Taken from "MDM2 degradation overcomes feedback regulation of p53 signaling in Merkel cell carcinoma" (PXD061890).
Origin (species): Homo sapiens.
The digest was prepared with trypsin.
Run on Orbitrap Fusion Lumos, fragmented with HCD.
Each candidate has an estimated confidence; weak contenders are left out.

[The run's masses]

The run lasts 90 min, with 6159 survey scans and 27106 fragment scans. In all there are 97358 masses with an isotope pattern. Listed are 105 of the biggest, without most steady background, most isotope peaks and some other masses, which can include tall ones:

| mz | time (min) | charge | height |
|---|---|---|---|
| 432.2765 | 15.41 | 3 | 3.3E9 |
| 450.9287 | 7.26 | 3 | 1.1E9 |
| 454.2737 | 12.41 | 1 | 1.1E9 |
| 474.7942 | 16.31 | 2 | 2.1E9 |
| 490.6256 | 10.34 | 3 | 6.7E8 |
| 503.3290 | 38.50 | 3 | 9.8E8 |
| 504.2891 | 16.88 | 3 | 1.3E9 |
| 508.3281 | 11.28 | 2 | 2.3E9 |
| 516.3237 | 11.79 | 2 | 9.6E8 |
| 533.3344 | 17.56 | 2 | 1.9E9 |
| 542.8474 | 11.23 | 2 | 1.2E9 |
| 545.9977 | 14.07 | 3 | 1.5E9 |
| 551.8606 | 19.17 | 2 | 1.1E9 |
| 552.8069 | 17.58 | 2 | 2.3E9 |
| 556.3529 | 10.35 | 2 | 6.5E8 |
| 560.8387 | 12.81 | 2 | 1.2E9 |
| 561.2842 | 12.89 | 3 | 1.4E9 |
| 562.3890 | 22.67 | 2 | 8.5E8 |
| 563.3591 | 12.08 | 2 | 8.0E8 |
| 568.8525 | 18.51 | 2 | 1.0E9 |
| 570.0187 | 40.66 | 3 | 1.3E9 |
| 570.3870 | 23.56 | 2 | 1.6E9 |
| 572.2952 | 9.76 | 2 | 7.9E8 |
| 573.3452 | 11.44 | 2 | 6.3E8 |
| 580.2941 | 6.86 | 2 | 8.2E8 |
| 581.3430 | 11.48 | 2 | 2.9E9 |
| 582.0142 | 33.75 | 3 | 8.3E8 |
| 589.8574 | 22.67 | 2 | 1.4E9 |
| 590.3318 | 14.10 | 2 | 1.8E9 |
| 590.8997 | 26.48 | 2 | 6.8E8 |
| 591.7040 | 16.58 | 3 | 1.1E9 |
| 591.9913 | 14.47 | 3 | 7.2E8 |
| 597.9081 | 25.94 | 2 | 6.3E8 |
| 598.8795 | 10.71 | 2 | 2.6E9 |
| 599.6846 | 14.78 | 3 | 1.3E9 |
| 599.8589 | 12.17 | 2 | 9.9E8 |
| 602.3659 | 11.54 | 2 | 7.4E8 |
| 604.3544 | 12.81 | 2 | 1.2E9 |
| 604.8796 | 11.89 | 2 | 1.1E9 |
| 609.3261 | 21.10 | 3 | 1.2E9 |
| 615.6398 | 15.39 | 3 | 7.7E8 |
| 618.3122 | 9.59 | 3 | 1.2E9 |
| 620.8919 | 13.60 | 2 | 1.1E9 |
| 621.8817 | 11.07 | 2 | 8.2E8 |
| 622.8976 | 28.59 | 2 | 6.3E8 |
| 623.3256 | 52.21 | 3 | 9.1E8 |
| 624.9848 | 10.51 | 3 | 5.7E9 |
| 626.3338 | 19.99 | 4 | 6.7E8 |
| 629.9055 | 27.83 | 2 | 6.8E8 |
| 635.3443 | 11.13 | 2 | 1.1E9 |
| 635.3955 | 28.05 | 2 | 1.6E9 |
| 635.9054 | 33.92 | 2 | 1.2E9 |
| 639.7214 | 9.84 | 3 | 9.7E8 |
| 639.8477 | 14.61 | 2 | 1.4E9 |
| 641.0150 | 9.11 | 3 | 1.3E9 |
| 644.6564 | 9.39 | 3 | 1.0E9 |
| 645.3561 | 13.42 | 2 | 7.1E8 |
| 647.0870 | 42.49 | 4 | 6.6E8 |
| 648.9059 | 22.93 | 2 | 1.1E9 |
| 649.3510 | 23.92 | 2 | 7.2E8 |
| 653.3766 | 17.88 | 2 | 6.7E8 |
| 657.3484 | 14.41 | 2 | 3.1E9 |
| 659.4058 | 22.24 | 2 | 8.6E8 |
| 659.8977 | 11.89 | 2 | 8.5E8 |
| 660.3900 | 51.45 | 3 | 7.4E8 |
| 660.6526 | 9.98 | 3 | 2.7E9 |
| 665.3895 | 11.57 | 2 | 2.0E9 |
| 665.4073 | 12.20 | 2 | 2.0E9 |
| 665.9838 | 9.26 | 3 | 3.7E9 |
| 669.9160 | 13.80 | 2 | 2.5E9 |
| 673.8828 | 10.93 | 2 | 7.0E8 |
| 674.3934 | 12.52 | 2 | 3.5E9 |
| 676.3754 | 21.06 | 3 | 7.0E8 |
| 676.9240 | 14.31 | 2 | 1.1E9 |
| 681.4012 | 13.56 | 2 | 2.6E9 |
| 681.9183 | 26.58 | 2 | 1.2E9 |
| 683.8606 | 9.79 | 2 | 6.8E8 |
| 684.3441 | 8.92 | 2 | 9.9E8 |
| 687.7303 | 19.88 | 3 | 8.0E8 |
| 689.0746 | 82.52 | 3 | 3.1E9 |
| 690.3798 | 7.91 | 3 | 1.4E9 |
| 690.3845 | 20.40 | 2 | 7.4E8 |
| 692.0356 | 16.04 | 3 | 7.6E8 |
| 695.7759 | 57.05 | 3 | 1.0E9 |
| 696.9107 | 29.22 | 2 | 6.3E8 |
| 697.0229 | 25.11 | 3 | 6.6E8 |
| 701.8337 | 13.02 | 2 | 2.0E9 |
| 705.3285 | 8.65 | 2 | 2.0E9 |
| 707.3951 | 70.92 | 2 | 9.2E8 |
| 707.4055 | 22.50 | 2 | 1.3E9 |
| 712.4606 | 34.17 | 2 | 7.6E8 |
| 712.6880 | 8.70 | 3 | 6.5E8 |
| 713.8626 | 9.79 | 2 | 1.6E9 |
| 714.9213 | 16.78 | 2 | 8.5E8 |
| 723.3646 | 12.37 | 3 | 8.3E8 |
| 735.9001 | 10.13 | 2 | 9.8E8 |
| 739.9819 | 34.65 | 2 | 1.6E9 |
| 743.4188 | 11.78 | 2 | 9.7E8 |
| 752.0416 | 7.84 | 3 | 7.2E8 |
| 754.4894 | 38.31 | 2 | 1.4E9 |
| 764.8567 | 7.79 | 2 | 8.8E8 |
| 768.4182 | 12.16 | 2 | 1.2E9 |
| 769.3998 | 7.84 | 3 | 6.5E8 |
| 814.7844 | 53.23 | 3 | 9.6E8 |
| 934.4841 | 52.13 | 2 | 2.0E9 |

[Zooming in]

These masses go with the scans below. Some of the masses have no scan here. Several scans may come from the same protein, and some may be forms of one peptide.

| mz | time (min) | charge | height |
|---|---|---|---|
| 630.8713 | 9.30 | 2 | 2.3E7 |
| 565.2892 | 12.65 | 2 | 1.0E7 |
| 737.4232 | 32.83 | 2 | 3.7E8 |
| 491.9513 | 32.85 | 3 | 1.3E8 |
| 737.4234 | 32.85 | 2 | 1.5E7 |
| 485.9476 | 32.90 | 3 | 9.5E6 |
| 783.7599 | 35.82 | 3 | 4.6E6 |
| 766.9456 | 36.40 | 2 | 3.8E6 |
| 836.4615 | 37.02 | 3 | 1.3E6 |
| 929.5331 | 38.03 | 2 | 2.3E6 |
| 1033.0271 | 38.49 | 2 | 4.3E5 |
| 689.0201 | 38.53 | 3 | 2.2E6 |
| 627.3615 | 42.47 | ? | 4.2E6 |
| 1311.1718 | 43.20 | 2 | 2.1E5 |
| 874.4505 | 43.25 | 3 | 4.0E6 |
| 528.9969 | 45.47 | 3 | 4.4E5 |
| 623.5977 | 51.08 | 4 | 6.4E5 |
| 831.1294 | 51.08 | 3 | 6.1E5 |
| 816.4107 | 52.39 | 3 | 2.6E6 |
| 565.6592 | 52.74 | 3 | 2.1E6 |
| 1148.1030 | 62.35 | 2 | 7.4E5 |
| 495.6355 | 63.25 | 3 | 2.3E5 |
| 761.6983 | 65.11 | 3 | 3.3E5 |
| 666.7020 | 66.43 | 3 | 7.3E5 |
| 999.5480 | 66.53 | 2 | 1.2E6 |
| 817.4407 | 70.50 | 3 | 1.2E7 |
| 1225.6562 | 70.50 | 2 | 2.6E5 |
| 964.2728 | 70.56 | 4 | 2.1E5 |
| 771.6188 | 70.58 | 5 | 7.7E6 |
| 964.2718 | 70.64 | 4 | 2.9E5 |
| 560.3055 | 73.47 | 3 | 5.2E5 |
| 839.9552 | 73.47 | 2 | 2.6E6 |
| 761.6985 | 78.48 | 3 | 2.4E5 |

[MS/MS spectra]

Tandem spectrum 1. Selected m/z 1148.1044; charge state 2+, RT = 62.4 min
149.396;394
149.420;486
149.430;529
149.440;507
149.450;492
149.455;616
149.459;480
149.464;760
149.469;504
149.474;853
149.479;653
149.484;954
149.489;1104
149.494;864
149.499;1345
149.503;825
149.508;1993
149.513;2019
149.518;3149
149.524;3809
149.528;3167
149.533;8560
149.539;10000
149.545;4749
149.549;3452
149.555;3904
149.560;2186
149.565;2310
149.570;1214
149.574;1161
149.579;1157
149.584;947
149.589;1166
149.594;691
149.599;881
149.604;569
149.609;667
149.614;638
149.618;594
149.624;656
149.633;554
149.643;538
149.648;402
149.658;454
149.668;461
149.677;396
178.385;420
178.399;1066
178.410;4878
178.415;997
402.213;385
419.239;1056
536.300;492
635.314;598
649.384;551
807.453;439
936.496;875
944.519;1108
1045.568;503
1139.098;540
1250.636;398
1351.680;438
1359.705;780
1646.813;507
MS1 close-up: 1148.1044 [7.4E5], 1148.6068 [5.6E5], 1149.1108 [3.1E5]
Likeliest peptide: [+304.2071]-GSSLGTEWQTPVISEPFR (prob. 90%)
Protein: Centrosomal protein of 85 kDa (CEP85, Q6P2H3)
Explained peaks: 944.52 y8; 419.24 y3; 936.50 b7; 1359.71 y11; 635.31 y5; 649.38 b4; 1139.10 parent-H2O 2+; 1646.81 y14; 1045.57 y9; 536.30 b3; 807.45 b6; 1351.68 b10; 1250.64 b9; 402.21 y3-NH3

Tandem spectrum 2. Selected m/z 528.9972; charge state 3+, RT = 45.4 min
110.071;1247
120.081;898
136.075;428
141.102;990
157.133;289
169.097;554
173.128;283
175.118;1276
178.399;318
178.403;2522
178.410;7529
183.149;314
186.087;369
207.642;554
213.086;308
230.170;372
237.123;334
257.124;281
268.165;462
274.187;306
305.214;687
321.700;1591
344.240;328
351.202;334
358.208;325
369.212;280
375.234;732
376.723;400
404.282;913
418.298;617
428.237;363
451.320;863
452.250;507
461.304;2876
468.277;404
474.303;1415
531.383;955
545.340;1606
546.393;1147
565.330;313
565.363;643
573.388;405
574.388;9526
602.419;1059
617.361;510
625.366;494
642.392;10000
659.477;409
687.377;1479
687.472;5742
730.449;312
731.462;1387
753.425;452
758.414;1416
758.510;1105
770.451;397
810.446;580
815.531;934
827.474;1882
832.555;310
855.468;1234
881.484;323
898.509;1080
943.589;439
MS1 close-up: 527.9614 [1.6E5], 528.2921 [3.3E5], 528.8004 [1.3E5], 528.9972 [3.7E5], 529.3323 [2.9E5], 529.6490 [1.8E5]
Likeliest peptide: [+304.2071]-VGLLAGQPAVTVR (prob. 99%)
Protein: Serine/threonine-protein kinase SMG1 (SMG1, Q96Q15)
Explained peaks: 642.39 y6; 574.39 b3; 687.47 b4; 461.30 b2; 827.47 y8; 545.34 y5; 321.70 y6 2+; 474.30 y4; 175.12 y1; 546.39 a3; 758.51 b5; 898.51 y9; 141.10 internal PA-CO; 815.53 b6; 404.28 b1; 375.23 y3; 305.21 tag ion; 810.45 y8-NH3; 169.10 internal PA; 625.37 y6-NH3; 268.17 internal PAV; 753.43 y7-NH3; 943.59 b7; 659.48 a4; 468.28 internal PAVTV; 376.72 y7-H2O 2+; 770.45 y7; 186.09 internal GQ; 358.21 y3-NH3; 881.48 y9-NH3; 274.19 y2; 257.12 internal AGQ; 369.21 internal PAVT

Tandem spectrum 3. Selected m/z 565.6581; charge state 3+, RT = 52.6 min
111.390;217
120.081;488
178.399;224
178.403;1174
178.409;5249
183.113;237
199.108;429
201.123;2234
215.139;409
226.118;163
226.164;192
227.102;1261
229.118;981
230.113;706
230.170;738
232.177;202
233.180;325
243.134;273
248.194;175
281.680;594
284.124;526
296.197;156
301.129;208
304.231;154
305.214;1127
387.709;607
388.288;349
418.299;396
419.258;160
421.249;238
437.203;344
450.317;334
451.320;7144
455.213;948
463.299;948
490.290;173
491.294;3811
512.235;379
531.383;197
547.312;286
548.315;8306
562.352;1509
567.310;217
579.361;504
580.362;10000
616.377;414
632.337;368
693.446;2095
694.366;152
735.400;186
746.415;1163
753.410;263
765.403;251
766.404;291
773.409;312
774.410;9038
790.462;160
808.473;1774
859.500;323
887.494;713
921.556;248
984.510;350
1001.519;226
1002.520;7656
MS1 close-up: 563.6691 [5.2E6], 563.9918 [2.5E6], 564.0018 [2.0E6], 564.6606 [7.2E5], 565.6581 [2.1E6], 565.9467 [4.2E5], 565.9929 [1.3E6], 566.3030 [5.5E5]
Likeliest peptide: [+304.2071]-WGPELDIEK[+304.2071] (prob. 99%)
Protein: Serine/threonine-protein kinase SMG1 (SMG1, Q96Q15)
Explained peaks: 580.36 y2; 774.41 b4; 548.32 b2; 1002.52 b6; 451.32 y1; 491.29 b1; 201.12 internal LD-CO; 693.45 y3; 808.47 y4; 562.35 y2-H2O; 227.10 internal PE; 746.42 a4; 305.21 tag ion; 229.12 internal LD; 455.21 internal PELD; 463.30 a1; 887.49 b5; 281.68 y2-H2O 2+; 284.12 internal GPE; 199.11 internal PE-CO; 215.14 internal EL-CO; 984.51 b6-H2O; 859.50 a5; 243.13 internal EL; 921.56 y5; 226.16 y1 2+; 790.46 y4-H2O

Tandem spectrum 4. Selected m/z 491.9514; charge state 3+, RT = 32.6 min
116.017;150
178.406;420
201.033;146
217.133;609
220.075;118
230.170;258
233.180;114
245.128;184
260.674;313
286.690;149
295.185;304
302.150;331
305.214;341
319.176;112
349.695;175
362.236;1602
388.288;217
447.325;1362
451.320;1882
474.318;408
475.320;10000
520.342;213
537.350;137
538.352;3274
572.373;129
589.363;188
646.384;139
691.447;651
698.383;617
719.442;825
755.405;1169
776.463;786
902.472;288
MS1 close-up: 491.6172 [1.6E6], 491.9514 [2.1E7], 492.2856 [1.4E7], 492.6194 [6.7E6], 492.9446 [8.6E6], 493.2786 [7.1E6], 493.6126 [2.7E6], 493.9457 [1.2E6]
Likeliest peptide: [+304.2071]-GLPFGC[+57.0215]SK[+304.2071] (prob. 99%)
Protein: Heterogeneous nuclear ribonucleoprotein H (HNRNPH1, P31943) (or a close relative)
Explained peaks: 475.32 b2; 538.35 y2; 451.32 y1; 362.24 b1; 447.33 a2; 755.41 y4; 719.44 b4; 776.46 b5; 691.45 a4; 698.38 y3; 217.13 internal PF-CO; 305.21 tag ion; 302.15 internal PFG; 260.67 y2-H2O 2+; 902.47 y5; 520.34 y2-H2O; 245.13 internal PF; 349.70 y3 2+; 572.37 b3

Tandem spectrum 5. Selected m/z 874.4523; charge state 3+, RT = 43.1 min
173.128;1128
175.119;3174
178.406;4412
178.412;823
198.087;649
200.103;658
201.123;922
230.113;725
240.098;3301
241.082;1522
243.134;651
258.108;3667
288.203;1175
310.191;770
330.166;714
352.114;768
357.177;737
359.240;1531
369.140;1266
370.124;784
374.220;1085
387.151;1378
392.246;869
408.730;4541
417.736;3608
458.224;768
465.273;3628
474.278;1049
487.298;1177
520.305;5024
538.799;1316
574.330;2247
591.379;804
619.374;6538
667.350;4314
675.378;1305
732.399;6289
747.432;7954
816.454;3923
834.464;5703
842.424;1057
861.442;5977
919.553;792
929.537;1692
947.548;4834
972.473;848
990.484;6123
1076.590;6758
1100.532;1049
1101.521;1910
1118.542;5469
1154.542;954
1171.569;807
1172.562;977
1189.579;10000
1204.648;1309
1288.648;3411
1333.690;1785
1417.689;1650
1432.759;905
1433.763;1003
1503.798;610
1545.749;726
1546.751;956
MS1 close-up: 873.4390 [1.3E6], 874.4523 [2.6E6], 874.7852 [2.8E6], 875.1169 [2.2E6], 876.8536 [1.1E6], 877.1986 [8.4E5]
Likeliest peptide: [+304.2071]-SQVQSLEQEVAQEEGTSQALR (prob. 99%)
Protein: Centrosomal protein of 85 kDa (CEP85, Q6P2H3)
Explained peaks: 1189.58 y11; 747.43 b4; 1076.59 b7; 619.37 b3; 732.40 y7; 990.48 y9; 861.44 y8; 834.46 b5; 1118.54 y10; 520.31 b2; 947.55 b6; 816.45 b5-H2O; 258.11 internal EQ; 1288.65 y12; 240.10 internal EQ-H2O; 175.12 y1; 574.33 y5; 1101.52 y10-NH3; 1333.69 b9; 929.54 b6-H2O; 1417.69 y13; 359.24 y3; 387.15 internal EQE; 1204.65 b8; 675.38 y6; 369.14 internal EQE-H2O; 487.30 y4; 288.20 y2; 173.13 internal SL-CO; 1100.53 y10-H2O; 1433.76 b10 isotope; 1172.56 y11-NH3; 1546.75 y14 isotope; 201.12 internal SL; 1432.76 b10; 392.25 b1; 972.47 y9-H2O; 1171.57 y11-H2O; 591.38 a3; 919.55 a6; 458.22 internal QSLE; 357.18 internal QEV; 1545.75 y14; 230.11 internal EQ-CO; 330.17 internal SLE; 200.10 internal AQ; 243.13 internal LE; 1503.80 b11

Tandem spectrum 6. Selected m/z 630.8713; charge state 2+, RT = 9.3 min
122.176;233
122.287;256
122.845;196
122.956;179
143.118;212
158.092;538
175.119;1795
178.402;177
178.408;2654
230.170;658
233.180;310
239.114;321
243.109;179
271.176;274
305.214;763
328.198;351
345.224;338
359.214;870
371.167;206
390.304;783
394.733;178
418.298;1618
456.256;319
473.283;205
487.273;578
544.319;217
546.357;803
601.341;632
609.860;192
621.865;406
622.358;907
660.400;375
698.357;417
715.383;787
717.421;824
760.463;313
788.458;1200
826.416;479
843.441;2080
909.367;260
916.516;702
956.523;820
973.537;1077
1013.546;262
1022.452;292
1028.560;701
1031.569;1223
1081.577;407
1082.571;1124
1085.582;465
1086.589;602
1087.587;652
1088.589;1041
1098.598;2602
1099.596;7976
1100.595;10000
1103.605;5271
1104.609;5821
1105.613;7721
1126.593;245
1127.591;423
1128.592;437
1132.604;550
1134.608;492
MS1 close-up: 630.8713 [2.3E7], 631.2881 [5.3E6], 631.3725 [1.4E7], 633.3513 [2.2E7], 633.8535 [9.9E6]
Likeliest peptide: [+304.2071]-IQNGAQGIR (prob. 99%)
Protein: Heterogeneous nuclear ribonucleoprotein H (HNRNPH1, P31943)
Explained peaks: 843.44 y8; 175.12 y1; 418.30 b1; 788.46 b5; 973.54 b7; 622.36 parent-NH3 2+; 717.42 b4; 546.36 b2; 715.38 y7; 390.30 a1; 305.21 tag ion; 916.52 b6; 601.34 y6; 158.09 y1-NH3; 826.42 y8-NH3; 698.36 y7-NH3; 621.87 parent-H2O 2+; 660.40 b3; 328.20 y3-NH3; 345.22 y3; 456.26 y4-NH3; 760.46 a5; 271.18 y2-NH3; 544.32 y5; 371.17 internal QNGA; 473.28 y4; 243.11 internal NGA

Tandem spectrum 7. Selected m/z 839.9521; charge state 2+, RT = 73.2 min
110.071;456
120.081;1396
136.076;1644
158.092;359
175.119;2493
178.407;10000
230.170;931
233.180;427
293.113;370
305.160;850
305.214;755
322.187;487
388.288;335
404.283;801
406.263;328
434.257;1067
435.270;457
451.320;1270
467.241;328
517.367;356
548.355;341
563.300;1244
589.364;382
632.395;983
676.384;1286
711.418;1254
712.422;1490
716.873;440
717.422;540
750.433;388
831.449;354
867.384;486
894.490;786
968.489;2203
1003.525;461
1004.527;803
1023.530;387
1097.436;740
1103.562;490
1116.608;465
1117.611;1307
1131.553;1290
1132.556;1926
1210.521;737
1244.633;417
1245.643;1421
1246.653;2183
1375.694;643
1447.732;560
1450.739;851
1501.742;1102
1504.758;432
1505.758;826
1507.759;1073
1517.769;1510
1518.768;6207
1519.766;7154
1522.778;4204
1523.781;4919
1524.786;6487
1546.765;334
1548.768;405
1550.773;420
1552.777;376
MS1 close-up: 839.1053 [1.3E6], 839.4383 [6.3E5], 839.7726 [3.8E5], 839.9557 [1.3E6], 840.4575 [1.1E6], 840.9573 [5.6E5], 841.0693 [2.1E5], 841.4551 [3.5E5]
Likeliest peptide: [+304.2071]-EEIYEYIIFR (prob. 99%)
Protein: Protein LSM14 homolog B (LSM14B, Q9BX40)
Explained peaks: 175.12 y1; 968.49 b5; 136.08 imm. Y; 1245.64 y9; 120.08 imm. F; 1131.55 b6; 676.38 b3; 711.42 y5; 563.30 b2; 434.26 b1; 305.16 y2-NH3; 305.21 tag ion; 1103.56 a6; 322.19 y2; 1116.61 y8; 1003.53 y7; 435.27 y3; 1244.63 b7; 158.09 y1-NH3; 548.36 y4; 406.26 a1

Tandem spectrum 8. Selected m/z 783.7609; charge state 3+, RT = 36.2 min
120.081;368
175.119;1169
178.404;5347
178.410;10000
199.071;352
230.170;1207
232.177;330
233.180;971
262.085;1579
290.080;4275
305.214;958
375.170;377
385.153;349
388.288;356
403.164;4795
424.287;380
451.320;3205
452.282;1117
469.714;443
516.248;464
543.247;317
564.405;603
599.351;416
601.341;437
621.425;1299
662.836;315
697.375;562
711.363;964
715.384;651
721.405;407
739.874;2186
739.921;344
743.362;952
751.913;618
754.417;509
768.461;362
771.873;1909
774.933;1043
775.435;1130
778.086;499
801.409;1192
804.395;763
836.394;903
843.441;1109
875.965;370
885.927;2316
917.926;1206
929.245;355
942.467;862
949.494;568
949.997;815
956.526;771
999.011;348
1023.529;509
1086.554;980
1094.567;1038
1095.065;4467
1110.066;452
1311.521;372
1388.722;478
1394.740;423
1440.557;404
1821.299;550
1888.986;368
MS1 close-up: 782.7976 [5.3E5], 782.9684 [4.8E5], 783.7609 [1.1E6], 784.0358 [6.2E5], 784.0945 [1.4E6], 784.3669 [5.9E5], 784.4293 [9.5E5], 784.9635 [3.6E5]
Compared with scan 6, the neutral mass is about 1088.53 Da heavier. Shared peaks include scan 6's y1, y6, y7 and y8.
Likeliest peptide: [+304.2071]-FFSDC[+57.0215]K[+304.2071]IQNGAQGIR (prob. 90%)
Protein: Heterogeneous nuclear ribonucleoprotein H (HNRNPH1, P31943)
Explained peaks: 801.41 b4; 175.12 y1; 775.44 y11 2+ isotope; 452.28 b1; 843.44 y8; 774.93 y11 2+; 305.21 tag ion; 950.00 y14 2+ isotope; 956.53 y9; 715.38 y7; 949.49 y14 2+; 697.38 b6 2+; 778.09 parent-NH3 3+; 601.34 y6; 599.35 b2; 424.29 a1; 875.97 y13 2+; 120.08 imm. F

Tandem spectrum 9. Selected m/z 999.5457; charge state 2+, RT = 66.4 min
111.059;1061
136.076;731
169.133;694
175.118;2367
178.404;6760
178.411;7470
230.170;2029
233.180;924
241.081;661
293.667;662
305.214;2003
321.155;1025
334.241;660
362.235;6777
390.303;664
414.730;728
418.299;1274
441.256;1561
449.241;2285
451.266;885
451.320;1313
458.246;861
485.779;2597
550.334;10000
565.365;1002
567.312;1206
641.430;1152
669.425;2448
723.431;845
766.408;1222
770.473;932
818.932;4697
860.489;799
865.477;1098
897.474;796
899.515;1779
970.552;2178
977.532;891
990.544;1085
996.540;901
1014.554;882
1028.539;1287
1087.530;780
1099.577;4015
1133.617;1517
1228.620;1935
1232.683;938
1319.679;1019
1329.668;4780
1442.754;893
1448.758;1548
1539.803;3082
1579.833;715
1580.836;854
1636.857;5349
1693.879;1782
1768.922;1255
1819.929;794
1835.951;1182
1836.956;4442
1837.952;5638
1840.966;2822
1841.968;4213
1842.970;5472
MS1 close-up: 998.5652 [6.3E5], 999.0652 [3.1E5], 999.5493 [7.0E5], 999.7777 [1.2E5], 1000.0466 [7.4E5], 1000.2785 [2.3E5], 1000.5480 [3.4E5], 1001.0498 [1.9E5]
Likeliest peptide: [+304.2071]-GPPITEAYVTDVLYR (prob. 99%)
Protein: Serine/threonine-protein kinase SMG1 (SMG1, Q96Q15)
Explained peaks: 550.33 y4; 362.24 b1; 1636.86 y14; 1329.67 y11; 818.93 y14 2+; 1099.58 y9; 1539.80 y13; 669.43 b4; 175.12 y1; 970.55 b7; 305.21 tag ion; 1228.62 y10; 899.52 b6; 1448.76 b11; 1133.62 b8; 1028.54 y8; 766.41 y6; 641.43 a4; 865.48 y7; 990.54 parent-H2O 2+; 321.16 y2-NH3; 1232.68 b9; 770.47 b5; 1442.75 y12; 451.27 y3; 136.08 imm. Y; 334.24 a1

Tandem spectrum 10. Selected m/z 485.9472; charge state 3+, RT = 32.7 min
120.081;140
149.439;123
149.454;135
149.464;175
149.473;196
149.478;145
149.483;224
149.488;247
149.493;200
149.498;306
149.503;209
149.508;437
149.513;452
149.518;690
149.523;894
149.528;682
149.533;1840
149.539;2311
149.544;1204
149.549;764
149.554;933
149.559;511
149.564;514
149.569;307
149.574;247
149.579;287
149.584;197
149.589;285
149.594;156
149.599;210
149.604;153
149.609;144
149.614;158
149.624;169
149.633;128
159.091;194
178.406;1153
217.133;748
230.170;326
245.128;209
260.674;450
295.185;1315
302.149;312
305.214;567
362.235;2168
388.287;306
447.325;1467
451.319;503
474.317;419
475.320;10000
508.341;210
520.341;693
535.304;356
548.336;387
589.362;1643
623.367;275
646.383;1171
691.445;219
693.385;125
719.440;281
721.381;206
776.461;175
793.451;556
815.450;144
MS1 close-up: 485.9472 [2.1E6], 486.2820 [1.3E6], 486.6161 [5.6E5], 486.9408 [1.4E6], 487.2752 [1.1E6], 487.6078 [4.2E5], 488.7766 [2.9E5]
Compared with scan 4, this peptide measures about 18.01 Da lighter. Recurring here: scan 4's b1, b2, b4, b5 and y1. Shifted by that mass: scan 4's y2 to 520.34.
Likeliest peptide: [+304.2071]-GLPFGC[+57.0215]S[-18.0106]K[+304.2071] (prob. 90%)
Protein: Heterogeneous nuclear ribonucleoprotein H (HNRNPH1, P31943) (or a close relative)
Explained peaks: 475.32 b2; 362.24 b1; 447.33 a2; 520.34 y2; 305.21 tag ion; 451.32 y1; 260.67 y2 2+; 302.15 internal PFG; 719.44 b4; 691.45 a4; 776.46 b5; 120.08 imm. F

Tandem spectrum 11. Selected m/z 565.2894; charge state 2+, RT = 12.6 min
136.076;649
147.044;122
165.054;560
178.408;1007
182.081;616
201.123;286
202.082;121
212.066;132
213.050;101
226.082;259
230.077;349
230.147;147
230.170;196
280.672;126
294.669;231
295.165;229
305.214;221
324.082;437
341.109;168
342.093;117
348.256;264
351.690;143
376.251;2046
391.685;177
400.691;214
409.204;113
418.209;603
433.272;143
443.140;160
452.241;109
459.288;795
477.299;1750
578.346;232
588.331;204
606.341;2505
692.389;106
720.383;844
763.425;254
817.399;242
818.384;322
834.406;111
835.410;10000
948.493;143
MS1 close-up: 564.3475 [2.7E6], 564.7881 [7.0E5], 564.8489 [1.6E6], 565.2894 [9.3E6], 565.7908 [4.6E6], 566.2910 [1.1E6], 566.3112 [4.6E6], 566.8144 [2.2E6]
Likeliest peptide: [+304.2071]-ATENDIY (prob. 99%)
Protein: Heterogeneous nuclear ribonucleoprotein H (HNRNPH1, P31943) (or a close relative)
Explained peaks: 835.41 b5; 606.34 b3; 376.25 b1; 477.30 b2; 720.38 b4; 459.29 b2-H2O; 136.08 imm. Y; 182.08 y1; 230.08 internal ND; 818.38 b5-NH3; 348.26 a1; 817.40 b5-H2O; 578.35 a3; 295.17 y2; 305.21 tag ion; 588.33 b3-H2O; 948.49 b6; 202.08 internal ND-CO; 692.39 a4

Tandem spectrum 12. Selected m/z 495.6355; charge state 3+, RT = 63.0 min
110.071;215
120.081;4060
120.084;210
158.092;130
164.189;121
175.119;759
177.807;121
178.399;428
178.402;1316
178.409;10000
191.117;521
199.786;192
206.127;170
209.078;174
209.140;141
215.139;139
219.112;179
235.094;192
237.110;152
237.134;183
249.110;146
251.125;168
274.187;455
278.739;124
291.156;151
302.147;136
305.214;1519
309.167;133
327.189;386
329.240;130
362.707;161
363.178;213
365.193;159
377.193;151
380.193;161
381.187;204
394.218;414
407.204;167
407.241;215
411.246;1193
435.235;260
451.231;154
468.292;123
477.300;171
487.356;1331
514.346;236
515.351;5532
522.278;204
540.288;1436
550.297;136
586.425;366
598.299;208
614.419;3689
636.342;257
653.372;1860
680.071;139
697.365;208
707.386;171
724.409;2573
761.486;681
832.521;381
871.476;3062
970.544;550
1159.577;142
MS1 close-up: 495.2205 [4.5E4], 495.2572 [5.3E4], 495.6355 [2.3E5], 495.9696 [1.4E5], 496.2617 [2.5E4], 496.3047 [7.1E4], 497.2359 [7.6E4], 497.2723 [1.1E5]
Likeliest peptide: [+304.2071]-PIVFALEHVR (prob. 99%)
Protein: Serine/threonine-protein kinase SMG1 (SMG1, Q96Q15)
Explained peaks: 515.35 b2; 120.08 imm. F; 614.42 b3; 871.48 y7; 724.41 y6; 653.37 y5; 305.21 tag ion; 540.29 y4; 487.36 a2; 411.25 y3; 175.12 y1; 761.49 b4; 970.54 y8; 191.12 internal FA-CO; 274.19 y2; 394.22 y3-NH3; 327.19 y5 2+; 832.52 b5; 586.43 a3; 636.34 y5-NH3; 110.07 imm. H; 522.28 y4-H2O; 237.13 internal HV; 219.11 internal FA; 707.39 y6-NH3; 206.13 y3 2+; 362.71 y6 2+; 380.19 internal LEH; 451.23 internal ALEH; 209.14 internal HV-CO; 158.09 y1-NH3

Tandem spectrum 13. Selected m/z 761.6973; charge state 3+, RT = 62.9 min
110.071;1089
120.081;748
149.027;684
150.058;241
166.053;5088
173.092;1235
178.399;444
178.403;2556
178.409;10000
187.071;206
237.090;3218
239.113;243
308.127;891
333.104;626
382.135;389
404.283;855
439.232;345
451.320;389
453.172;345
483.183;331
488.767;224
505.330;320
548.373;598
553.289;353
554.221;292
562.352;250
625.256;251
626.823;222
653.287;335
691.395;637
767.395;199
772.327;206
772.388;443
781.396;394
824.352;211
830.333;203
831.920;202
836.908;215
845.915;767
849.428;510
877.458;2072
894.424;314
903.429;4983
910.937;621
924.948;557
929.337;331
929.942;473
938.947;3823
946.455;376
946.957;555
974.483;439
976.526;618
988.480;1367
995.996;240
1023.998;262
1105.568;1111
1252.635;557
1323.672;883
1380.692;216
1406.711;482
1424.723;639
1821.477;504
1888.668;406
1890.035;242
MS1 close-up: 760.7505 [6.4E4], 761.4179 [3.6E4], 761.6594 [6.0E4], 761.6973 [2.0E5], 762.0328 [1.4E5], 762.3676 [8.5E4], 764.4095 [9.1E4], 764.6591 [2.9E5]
Likeliest peptide: [+304.2071]-VTGEADVEFATHEDAVAAM[+15.9949] (prob. 99%)
Protein: Heterogeneous nuclear ribonucleoprotein H (HNRNPH1, P31943) (or a close relative)
Explained peaks: 166.05 y1; 903.43 b14 2+; 938.95 b15 2+; 237.09 y2; 877.46 b6; 988.48 b16 2+; 173.09 y2-CH4SO; 1105.57 b8; 110.07 imm. H; 308.13 y3; 1323.67 b10; 404.28 b1; 845.92 b13 2+; 120.08 imm. F; 1424.72 b11; 691.40 b4; 976.53 b7; 1252.64 b9; 1406.71 b11-H2O; 929.94 b15-H2O 2+; 772.39 b12-H2O 2+; 781.40 b12 2+; 382.14 internal HED; 453.17 internal HEDA; 483.18 internal THED; 505.33 b2; 894.42 b14-H2O 2+; 1024.00 b17 2+; 562.35 b3; 239.11 internal TH; 836.91 b13-H2O 2+; 187.07 internal GE

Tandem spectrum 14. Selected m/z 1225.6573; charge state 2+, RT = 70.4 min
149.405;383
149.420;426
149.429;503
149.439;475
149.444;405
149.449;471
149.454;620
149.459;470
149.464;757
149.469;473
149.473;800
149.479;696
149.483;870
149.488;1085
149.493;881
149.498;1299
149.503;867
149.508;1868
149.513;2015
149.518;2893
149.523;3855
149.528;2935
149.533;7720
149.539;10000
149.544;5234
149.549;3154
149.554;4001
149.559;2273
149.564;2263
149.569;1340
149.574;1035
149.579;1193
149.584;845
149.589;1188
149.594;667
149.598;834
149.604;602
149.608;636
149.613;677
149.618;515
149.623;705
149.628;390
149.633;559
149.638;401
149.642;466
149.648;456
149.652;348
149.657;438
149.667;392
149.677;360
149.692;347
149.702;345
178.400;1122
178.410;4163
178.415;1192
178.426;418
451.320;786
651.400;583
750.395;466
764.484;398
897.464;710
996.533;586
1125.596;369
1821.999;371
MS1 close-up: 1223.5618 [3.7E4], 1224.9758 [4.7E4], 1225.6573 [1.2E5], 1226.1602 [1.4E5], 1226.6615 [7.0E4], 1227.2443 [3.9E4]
Likeliest peptide: [+304.2071]-STGEAFVQFASQEIAEK[+304.2071] (prob. 90%)
Protein: Heterogeneous nuclear ribonucleoprotein H (HNRNPH1, P31943) (or a close relative)
Explained peaks: 451.32 y1; 897.46 b6; 996.53 b7; 651.40 y3; 750.40 b5; 764.48 y4

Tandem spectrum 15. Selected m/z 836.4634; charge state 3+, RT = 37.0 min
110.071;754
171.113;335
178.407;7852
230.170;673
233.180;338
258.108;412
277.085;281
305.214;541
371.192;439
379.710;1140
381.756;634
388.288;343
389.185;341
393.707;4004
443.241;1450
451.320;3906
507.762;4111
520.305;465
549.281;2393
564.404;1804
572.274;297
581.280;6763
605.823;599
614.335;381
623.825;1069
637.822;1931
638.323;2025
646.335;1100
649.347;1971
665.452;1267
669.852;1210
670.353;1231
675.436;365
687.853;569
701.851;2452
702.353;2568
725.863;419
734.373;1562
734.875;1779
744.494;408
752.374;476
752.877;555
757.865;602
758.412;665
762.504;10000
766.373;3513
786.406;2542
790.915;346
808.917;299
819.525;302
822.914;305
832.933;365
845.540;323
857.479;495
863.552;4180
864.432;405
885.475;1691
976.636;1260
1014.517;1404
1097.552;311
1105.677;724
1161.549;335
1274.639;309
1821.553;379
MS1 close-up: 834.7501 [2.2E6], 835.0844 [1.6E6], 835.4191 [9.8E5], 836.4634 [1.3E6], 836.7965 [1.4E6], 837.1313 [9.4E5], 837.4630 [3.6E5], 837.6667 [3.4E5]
Likeliest peptide: [+304.2071]-SQEHVEM[+15.9949]LQEITPTLK[+304.2071] (prob. 99%)
Protein: Serine/threonine-protein kinase SMG1 (SMG1, Q96Q15)
Explained peaks: 762.50 y4; 581.28 b7 2+; 863.55 y5; 507.76 b6 2+; 393.71 b4 2+; 451.32 y1; 766.37 b10 2+; 702.35 b9 2+ isotope; 786.41 b4; 701.85 b9 2+; 638.32 b8 2+ isotope; 649.35 b3; 637.82 b8 2+; 564.40 y2; 885.48 b5; 443.24 b5 2+; 1014.52 b6; 665.45 y3; 976.64 y6; 110.07 imm. H; 1105.68 y7; 758.41 a4; 381.76 y4 2+; 757.87 b10-NH3 2+; 305.21 tag ion; 857.48 a5; 520.31 b2; 371.19 internal LQE; 258.11 internal QE; 744.49 y4-H2O; 864.43 b12-H2O 2+; 389.19 internal M[+15.9949]LQ; 1161.55 b7; 845.54 y5-H2O; 1097.55 b7-CH4SO; 1274.64 b8; 822.91 b11 2+; 572.27 b7-H2O 2+; 277.09 internal EM[+15.9949]

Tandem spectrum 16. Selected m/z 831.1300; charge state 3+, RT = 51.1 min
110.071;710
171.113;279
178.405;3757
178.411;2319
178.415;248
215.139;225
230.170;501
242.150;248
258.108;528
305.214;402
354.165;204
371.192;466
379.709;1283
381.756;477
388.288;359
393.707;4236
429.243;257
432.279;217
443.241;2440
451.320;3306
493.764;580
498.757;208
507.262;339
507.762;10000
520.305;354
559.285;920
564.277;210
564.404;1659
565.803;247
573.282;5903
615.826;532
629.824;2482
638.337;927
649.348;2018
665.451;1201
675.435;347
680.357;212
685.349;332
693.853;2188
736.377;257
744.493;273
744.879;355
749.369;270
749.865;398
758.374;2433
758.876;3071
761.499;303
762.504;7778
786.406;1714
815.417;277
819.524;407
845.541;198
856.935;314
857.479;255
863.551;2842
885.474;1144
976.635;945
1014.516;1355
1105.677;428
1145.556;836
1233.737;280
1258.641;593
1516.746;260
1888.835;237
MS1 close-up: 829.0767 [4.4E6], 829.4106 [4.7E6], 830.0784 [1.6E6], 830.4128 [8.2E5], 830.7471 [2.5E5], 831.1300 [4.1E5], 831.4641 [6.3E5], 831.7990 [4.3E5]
Relative to scan 15, the neutral mass is about 16.00 Da lighter. Recurring here: scan 15's y1, y2, y3, y4, y4 2+, y5, y6 and y7. Shifted by that mass, divided by the ion's charge: scan 15's b7 to 1145.56, b7 2+ to 573.28, b8 to 1258.64, b8 2+ to 629.82, b9 2+ to 693.85.
Likeliest peptide: [+304.2071]-SQEHVEMLQEITPTLK[+304.2071] (prob. 99%)
Protein: Serine/threonine-protein kinase SMG1 (SMG1, Q96Q15)
Explained peaks: 507.76 b6 2+; 762.50 y4; 573.28 b7 2+; 393.71 b4 2+; 451.32 y1; 758.88 b10 2+ isotope; 863.55 y5; 629.82 b8 2+; 443.24 b5 2+; 758.37 b10 2+; 693.85 b9 2+; 649.35 b3; 786.41 b4; 564.40 y2; 1014.52 b6; 665.45 y3; 885.47 b5; 976.64 y6; 1145.56 b7; 110.07 imm. H; 1258.64 b8; 258.11 internal QE; 381.76 y4 2+; 371.19 internal LQE; 1105.68 y7; 305.21 tag ion; 749.87 b10-NH3 2+; 520.31 b2; 856.94 b12-NH3 2+; 1233.74 y8; 744.49 y4-H2O; 749.37 b10-H2O 2+; 857.48 a5; 242.15 internal LQ; 215.14 internal IT; 432.28 y5 2+; 564.28 b7-H2O 2+; 498.76 b6-H2O 2+; 845.54 y5-H2O

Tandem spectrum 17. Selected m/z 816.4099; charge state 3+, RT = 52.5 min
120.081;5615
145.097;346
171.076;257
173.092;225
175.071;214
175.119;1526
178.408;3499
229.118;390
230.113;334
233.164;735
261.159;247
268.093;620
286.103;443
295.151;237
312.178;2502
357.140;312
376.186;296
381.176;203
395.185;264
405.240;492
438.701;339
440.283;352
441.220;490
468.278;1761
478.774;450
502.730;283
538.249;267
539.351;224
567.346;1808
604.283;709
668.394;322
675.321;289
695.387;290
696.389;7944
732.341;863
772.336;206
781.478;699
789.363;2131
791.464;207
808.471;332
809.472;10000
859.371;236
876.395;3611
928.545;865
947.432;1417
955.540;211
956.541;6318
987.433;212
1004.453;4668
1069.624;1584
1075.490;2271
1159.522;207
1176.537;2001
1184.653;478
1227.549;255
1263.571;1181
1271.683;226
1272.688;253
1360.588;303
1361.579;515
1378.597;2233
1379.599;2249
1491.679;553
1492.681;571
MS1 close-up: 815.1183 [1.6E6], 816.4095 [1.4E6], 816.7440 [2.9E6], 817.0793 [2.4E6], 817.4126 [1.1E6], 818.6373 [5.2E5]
Likeliest peptide: [+304.2071]-YVELFLN[+0.9840]STAGASGGAYEHR (prob. 99%)
Protein: Heterogeneous nuclear ribonucleoprotein H (HNRNPH1, P31943)
Explained peaks: 809.47 b4; 696.39 b3; 956.54 b5; 120.08 imm. F; 1004.45 y10; 876.40 y8; 312.18 y2; 1075.49 y11; 1379.60 y14 isotope; 1378.60 y14; 789.36 y7; 1176.54 y12; 567.35 b2; 468.28 b1; 1069.62 b6; 175.12 y1; 947.43 y9; 1263.57 y13; 928.55 a5; 732.34 y6; 233.16 internal LF-CO; 604.28 y4; 781.48 a4; 1492.68 y15 isotope; 1491.68 y15; 1361.58 y14-NH3; 441.22 y3; 1184.65 b7; 229.12 internal VE; 440.28 a1; 145.10 internal TA-CO; 438.70 y8 2+; 230.11 internal TAG; 668.39 a3; 1360.59 y14-H2O; 376.19 internal FLN[+0.9840]; 675.32 y5; 502.73 y10 2+; 538.25 y11 2+; 395.19 y7 2+; 1272.69 b8 isotope; 261.16 internal LF; 295.15 y2-NH3; 859.37 y8-NH3; 1271.68 b8; 173.09 internal TA; 539.35 a2; 987.43 y10-NH3; 1159.52 y12-NH3; 791.46 b4-H2O; 772.34 y7-NH3

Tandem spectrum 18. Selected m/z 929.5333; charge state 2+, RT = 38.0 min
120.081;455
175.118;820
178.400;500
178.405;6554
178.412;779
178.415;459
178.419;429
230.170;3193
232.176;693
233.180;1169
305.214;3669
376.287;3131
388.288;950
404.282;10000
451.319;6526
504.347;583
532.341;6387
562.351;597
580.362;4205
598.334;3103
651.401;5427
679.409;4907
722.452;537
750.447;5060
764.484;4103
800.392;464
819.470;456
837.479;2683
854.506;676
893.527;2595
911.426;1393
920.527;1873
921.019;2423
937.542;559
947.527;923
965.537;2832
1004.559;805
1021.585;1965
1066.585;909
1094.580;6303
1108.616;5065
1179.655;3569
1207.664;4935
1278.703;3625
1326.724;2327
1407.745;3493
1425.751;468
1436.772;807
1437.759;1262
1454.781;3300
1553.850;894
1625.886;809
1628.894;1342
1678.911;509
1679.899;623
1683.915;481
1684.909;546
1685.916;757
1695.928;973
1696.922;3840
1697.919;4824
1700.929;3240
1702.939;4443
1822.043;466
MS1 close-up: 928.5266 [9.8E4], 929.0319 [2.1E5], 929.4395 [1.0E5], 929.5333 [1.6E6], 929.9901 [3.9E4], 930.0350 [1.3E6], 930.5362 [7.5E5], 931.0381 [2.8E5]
Likeliest peptide: [+304.2071]-VQFASQEIAEK[+304.2071] (prob. 50%) / [+304.2071]-VQFASQELAEK[+304.2071] (prob. 50%)
The sequence fits with Ile and with Leu.
Protein: Heterogeneous nuclear ribonucleoprotein H (HNRNPH1, P31943) (or a close relative)
Explained peaks for the leading candidate: 404.28 b1; 451.32 y1; 532.34 b2; 1094.58 b7; 651.40 y3; 1108.62 y7; 750.45 b4; 1207.66 b8; 679.41 b3; 580.36 y2; 764.48 y4; 305.21 tag ion; 1278.70 b9; 1179.66 y8; 1407.75 b10; 1454.78 y10; 376.29 a1; 965.54 b6; 837.48 b5; 893.53 y5; 921.02 parent-NH3 2+; 1326.72 y9; 1021.59 y6; 920.53 parent-H2O 2+; 1437.76 y10-NH3; 947.53 b6-H2O; 1066.59 a7; 1436.77 y10-H2O; 1004.56 y6-NH3; 562.35 y2-H2O; 504.35 a2; 937.54 a6; 722.45 a4; 819.47 b5-H2O; 120.08 imm. F

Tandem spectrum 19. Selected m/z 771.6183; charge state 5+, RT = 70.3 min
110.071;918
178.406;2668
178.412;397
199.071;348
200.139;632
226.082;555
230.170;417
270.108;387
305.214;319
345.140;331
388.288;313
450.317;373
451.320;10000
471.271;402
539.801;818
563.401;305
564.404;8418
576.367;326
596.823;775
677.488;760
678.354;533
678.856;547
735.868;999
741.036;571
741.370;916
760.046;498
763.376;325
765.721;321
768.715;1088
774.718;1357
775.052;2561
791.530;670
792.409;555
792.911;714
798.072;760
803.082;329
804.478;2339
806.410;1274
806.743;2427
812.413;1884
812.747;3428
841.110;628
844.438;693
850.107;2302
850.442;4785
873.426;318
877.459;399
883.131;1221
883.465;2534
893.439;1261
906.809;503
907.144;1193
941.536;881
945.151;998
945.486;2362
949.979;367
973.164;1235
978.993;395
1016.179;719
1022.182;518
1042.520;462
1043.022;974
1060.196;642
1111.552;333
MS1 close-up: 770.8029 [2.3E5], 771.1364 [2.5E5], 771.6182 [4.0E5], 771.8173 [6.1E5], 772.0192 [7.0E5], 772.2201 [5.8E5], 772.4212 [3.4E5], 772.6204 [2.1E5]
Likeliest peptide: [+304.2071]-TAVIDHHNYDISDLGQHTLIVADTENLLK[+304.2071] (prob. 99%)
Protein: Dolichyl-diphosphooligosaccharide--protein glycosyltransferase 48 kDa subunit (DDOST, P39656)
Explained peaks: 451.32 y1; 564.40 y2; 850.44 b20 3+ isotope; 812.75 b19 3+ isotope; 775.05 b18 3+ isotope; 883.47 b21 3+ isotope; 945.49 b23 3+ isotope; 804.48 b5; 850.11 b20 3+; 812.41 b19 3+; 774.72 b18 3+; 893.44 b13 2+; 883.13 b21 3+; 907.14 b22 3+ isotope; 735.87 b10 2+; 945.15 b23 3+; 1043.02 b16 2+ isotope; 110.07 imm. H; 741.37 b17 3+ isotope; 941.54 b6; 539.80 b7 2+; 596.82 b8 2+; 677.49 y3; 792.91 b11 2+ isotope; 791.53 y4; 741.04 b17 3+; 792.41 b11 2+; 678.86 b9 2+ isotope; 678.35 b9 2+; 906.81 b22 3+; 1042.52 b16 2+; 471.27 b6 2+; 949.98 b14 2+; 345.14 internal TEN; 576.37 b3; 305.21 tag ion

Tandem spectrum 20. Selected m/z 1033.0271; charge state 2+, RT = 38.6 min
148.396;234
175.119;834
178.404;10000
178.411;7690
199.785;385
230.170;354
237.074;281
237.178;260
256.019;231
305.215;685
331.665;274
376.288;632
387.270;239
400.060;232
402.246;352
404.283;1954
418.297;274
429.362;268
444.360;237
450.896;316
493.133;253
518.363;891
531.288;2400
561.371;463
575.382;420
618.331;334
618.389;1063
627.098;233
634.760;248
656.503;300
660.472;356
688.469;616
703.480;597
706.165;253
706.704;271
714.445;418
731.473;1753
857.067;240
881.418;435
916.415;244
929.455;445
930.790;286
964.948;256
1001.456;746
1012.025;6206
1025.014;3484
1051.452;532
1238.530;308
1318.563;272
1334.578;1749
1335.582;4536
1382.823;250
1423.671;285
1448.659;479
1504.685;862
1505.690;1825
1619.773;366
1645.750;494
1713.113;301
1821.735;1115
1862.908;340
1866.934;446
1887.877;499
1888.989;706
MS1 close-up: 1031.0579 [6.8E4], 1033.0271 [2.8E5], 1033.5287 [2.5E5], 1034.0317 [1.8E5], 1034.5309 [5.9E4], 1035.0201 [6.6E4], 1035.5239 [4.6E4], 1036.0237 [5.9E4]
Likeliest peptide: [+304.2071]-VR[+0.9840]GLPWSC[+57.0215]SADEVQR (prob. 90%)
Protein: Heterogeneous nuclear ribonucleoprotein H (HNRNPH1, P31943)
Explained peaks: 531.29 y4; 404.28 b1; 731.47 b4; 1334.58 y11; 618.39 b3; 1504.69 y13; 175.12 y1; 305.22 tag ion; 376.29 a1; 703.48 a4; 1051.45 y9; 561.37 b2; 714.45 b4-NH3; 402.25 y3

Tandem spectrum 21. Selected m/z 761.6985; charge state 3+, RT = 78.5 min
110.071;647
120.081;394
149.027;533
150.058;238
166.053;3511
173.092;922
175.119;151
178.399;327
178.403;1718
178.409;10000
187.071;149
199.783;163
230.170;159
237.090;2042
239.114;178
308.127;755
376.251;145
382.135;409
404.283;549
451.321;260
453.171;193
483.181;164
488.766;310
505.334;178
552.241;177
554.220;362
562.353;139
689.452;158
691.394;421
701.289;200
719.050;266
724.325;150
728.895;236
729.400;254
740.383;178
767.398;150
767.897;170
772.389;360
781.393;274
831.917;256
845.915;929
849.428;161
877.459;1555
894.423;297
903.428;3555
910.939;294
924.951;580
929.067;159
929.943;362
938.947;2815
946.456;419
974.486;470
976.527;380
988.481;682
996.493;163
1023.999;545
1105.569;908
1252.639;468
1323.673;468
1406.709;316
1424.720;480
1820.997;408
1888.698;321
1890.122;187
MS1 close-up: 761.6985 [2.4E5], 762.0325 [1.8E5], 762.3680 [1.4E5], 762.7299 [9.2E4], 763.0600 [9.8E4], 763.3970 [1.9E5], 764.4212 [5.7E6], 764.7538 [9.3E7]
Same precursor as scan 13, but 16 min later. The peaks in common include that scan's b13 2+, b14 2+, b15 2+, b16 2+, b17 2+, y1, y2 and y3.
Likeliest peptide: [+304.2071]-VTGEADVEFATHEDAVAAM[+15.9949] (prob. 99%)
Protein: Heterogeneous nuclear ribonucleoprotein H (HNRNPH1, P31943) (or a close relative)
Explained peaks: 903.43 b14 2+; 166.05 y1; 938.95 b15 2+; 237.09 y2; 877.46 b6; 845.92 b13 2+; 173.09 y2-CH4SO; 1105.57 b8; 308.13 y3; 988.48 b16 2+; 110.07 imm. H; 404.28 b1; 1024.00 b17 2+; 1424.72 b11; 1252.64 b9; 1323.67 b10; 691.39 b4; 382.14 internal HED; 120.08 imm. F; 976.53 b7; 929.94 b15-H2O 2+; 772.39 b12-H2O 2+; 1406.71 b11-H2O; 894.42 b14-H2O 2+; 781.39 b12 2+; 453.17 internal HEDA; 239.11 internal TH; 505.33 b2; 483.18 internal THED; 187.07 internal GE; 562.35 b3

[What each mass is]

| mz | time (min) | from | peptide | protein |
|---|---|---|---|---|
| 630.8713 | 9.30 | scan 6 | [+304.2071]-IQNGAQGIR | HNRNPH1 |
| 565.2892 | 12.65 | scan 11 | [+304.2071]-ATENDIY | HNRNPH1 (or a close relative) |
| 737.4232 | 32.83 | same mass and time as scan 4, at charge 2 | [+304.2071]-GLPFGC[+57.0215]SK[+304.2071] | HNRNPH1 (or a close relative) |
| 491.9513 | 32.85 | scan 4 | [+304.2071]-GLPFGC[+57.0215]SK[+304.2071] | HNRNPH1 (or a close relative) |
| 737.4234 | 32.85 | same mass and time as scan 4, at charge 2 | [+304.2071]-GLPFGC[+57.0215]SK[+304.2071] | HNRNPH1 (or a close relative) |
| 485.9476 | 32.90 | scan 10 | [+304.2071]-GLPFGC[+57.0215]S[-18.0106]K[+304.2071] | HNRNPH1 (or a close relative) |
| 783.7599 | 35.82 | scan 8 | [+304.2071]-FFSDC[+57.0215]K[+304.2071]IQNGAQGIR | HNRNPH1 |
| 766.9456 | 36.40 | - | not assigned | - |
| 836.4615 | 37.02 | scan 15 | [+304.2071]-SQEHVEM[+15.9949]LQEITPTLK[+304.2071] | SMG1 |
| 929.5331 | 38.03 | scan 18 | [+304.2071]-VQFASQEIAEK[+304.2071] (I or L uncertain) | HNRNPH1 (or a close relative) |
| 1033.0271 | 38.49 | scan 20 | [+304.2071]-VR[+0.9840]GLPWSC[+57.0215]SADEVQR | HNRNPH1 |
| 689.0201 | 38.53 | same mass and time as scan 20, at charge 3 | [+304.2071]-VR[+0.9840]GLPWSC[+57.0215]SADEVQR | HNRNPH1 |
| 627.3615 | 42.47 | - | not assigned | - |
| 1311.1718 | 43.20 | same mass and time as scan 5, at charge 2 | [+304.2071]-SQVQSLEQEVAQEEGTSQALR | CEP85 |
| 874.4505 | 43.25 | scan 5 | [+304.2071]-SQVQSLEQEVAQEEGTSQALR | CEP85 |
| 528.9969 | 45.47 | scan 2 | [+304.2071]-VGLLAGQPAVTVR | SMG1 |
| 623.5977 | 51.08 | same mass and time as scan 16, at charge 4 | [+304.2071]-SQEHVEMLQEITPTLK[+304.2071] | SMG1 |
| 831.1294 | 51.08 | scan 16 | [+304.2071]-SQEHVEMLQEITPTLK[+304.2071] | SMG1 |
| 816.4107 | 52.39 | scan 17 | [+304.2071]-YVELFLN[+0.9840]STAGASGGAYEHR | HNRNPH1 |
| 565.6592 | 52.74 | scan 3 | [+304.2071]-WGPELDIEK[+304.2071] | SMG1 |
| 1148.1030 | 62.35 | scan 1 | [+304.2071]-GSSLGTEWQTPVISEPFR | CEP85 |
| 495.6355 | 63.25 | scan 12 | [+304.2071]-PIVFALEHVR | SMG1 |
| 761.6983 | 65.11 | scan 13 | [+304.2071]-VTGEADVEFATHEDAVAAM[+15.9949] | HNRNPH1 (or a close relative) |
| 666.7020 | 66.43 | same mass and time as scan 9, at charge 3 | [+304.2071]-GPPITEAYVTDVLYR | SMG1 |
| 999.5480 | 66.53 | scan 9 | [+304.2071]-GPPITEAYVTDVLYR | SMG1 |
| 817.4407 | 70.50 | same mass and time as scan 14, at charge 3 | [+304.2071]-STGEAFVQFASQEIAEK[+304.2071] | HNRNPH1 (or a close relative) |
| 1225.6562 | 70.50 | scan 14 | [+304.2071]-STGEAFVQFASQEIAEK[+304.2071] | HNRNPH1 (or a close relative) |
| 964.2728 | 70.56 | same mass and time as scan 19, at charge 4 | [+304.2071]-TAVIDHHNYDISDLGQHTLIVADTENLLK[+304.2071] | DDOST |
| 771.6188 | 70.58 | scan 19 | [+304.2071]-TAVIDHHNYDISDLGQHTLIVADTENLLK[+304.2071] | DDOST |
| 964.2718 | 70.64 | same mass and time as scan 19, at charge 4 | [+304.2071]-TAVIDHHNYDISDLGQHTLIVADTENLLK[+304.2071] | DDOST |
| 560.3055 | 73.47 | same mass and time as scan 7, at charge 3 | [+304.2071]-EEIYEYIIFR | LSM14B |
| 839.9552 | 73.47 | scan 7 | [+304.2071]-EEIYEYIIFR | LSM14B |
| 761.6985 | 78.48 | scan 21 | [+304.2071]-VTGEADVEFATHEDAVAAM[+15.9949] | HNRNPH1 (or a close relative) |

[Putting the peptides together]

- Scans 1 and 5: 2 peptides of Centrosomal protein of 85 kDa (CEP85, Q6P2H3). These scans cover residues 26-43 and 595-615 of its 762 residues.
- Scans 2, 3, 9, 12, 15 and 16: 5 peptides of Serine/threonine-protein kinase SMG1 (SMG1, Q96Q15). These scans cover residues 421-435, 1037-1049, 1479-1487, 2016-2025 and 3482-3497 of its 3661 residues.
- Scans 4, 6, 8, 10, 11, 13, 14, 17, 18, 20 and 21: 9 peptides of Heterogeneous nuclear ribonucleoprotein H (HNRNPH1, P31943). These scans cover residues 15-44, 117-124, 151-167, 300-306, 327-345 and 356-375 of its 449 residues. 5 of the peptides could also come from a close relative.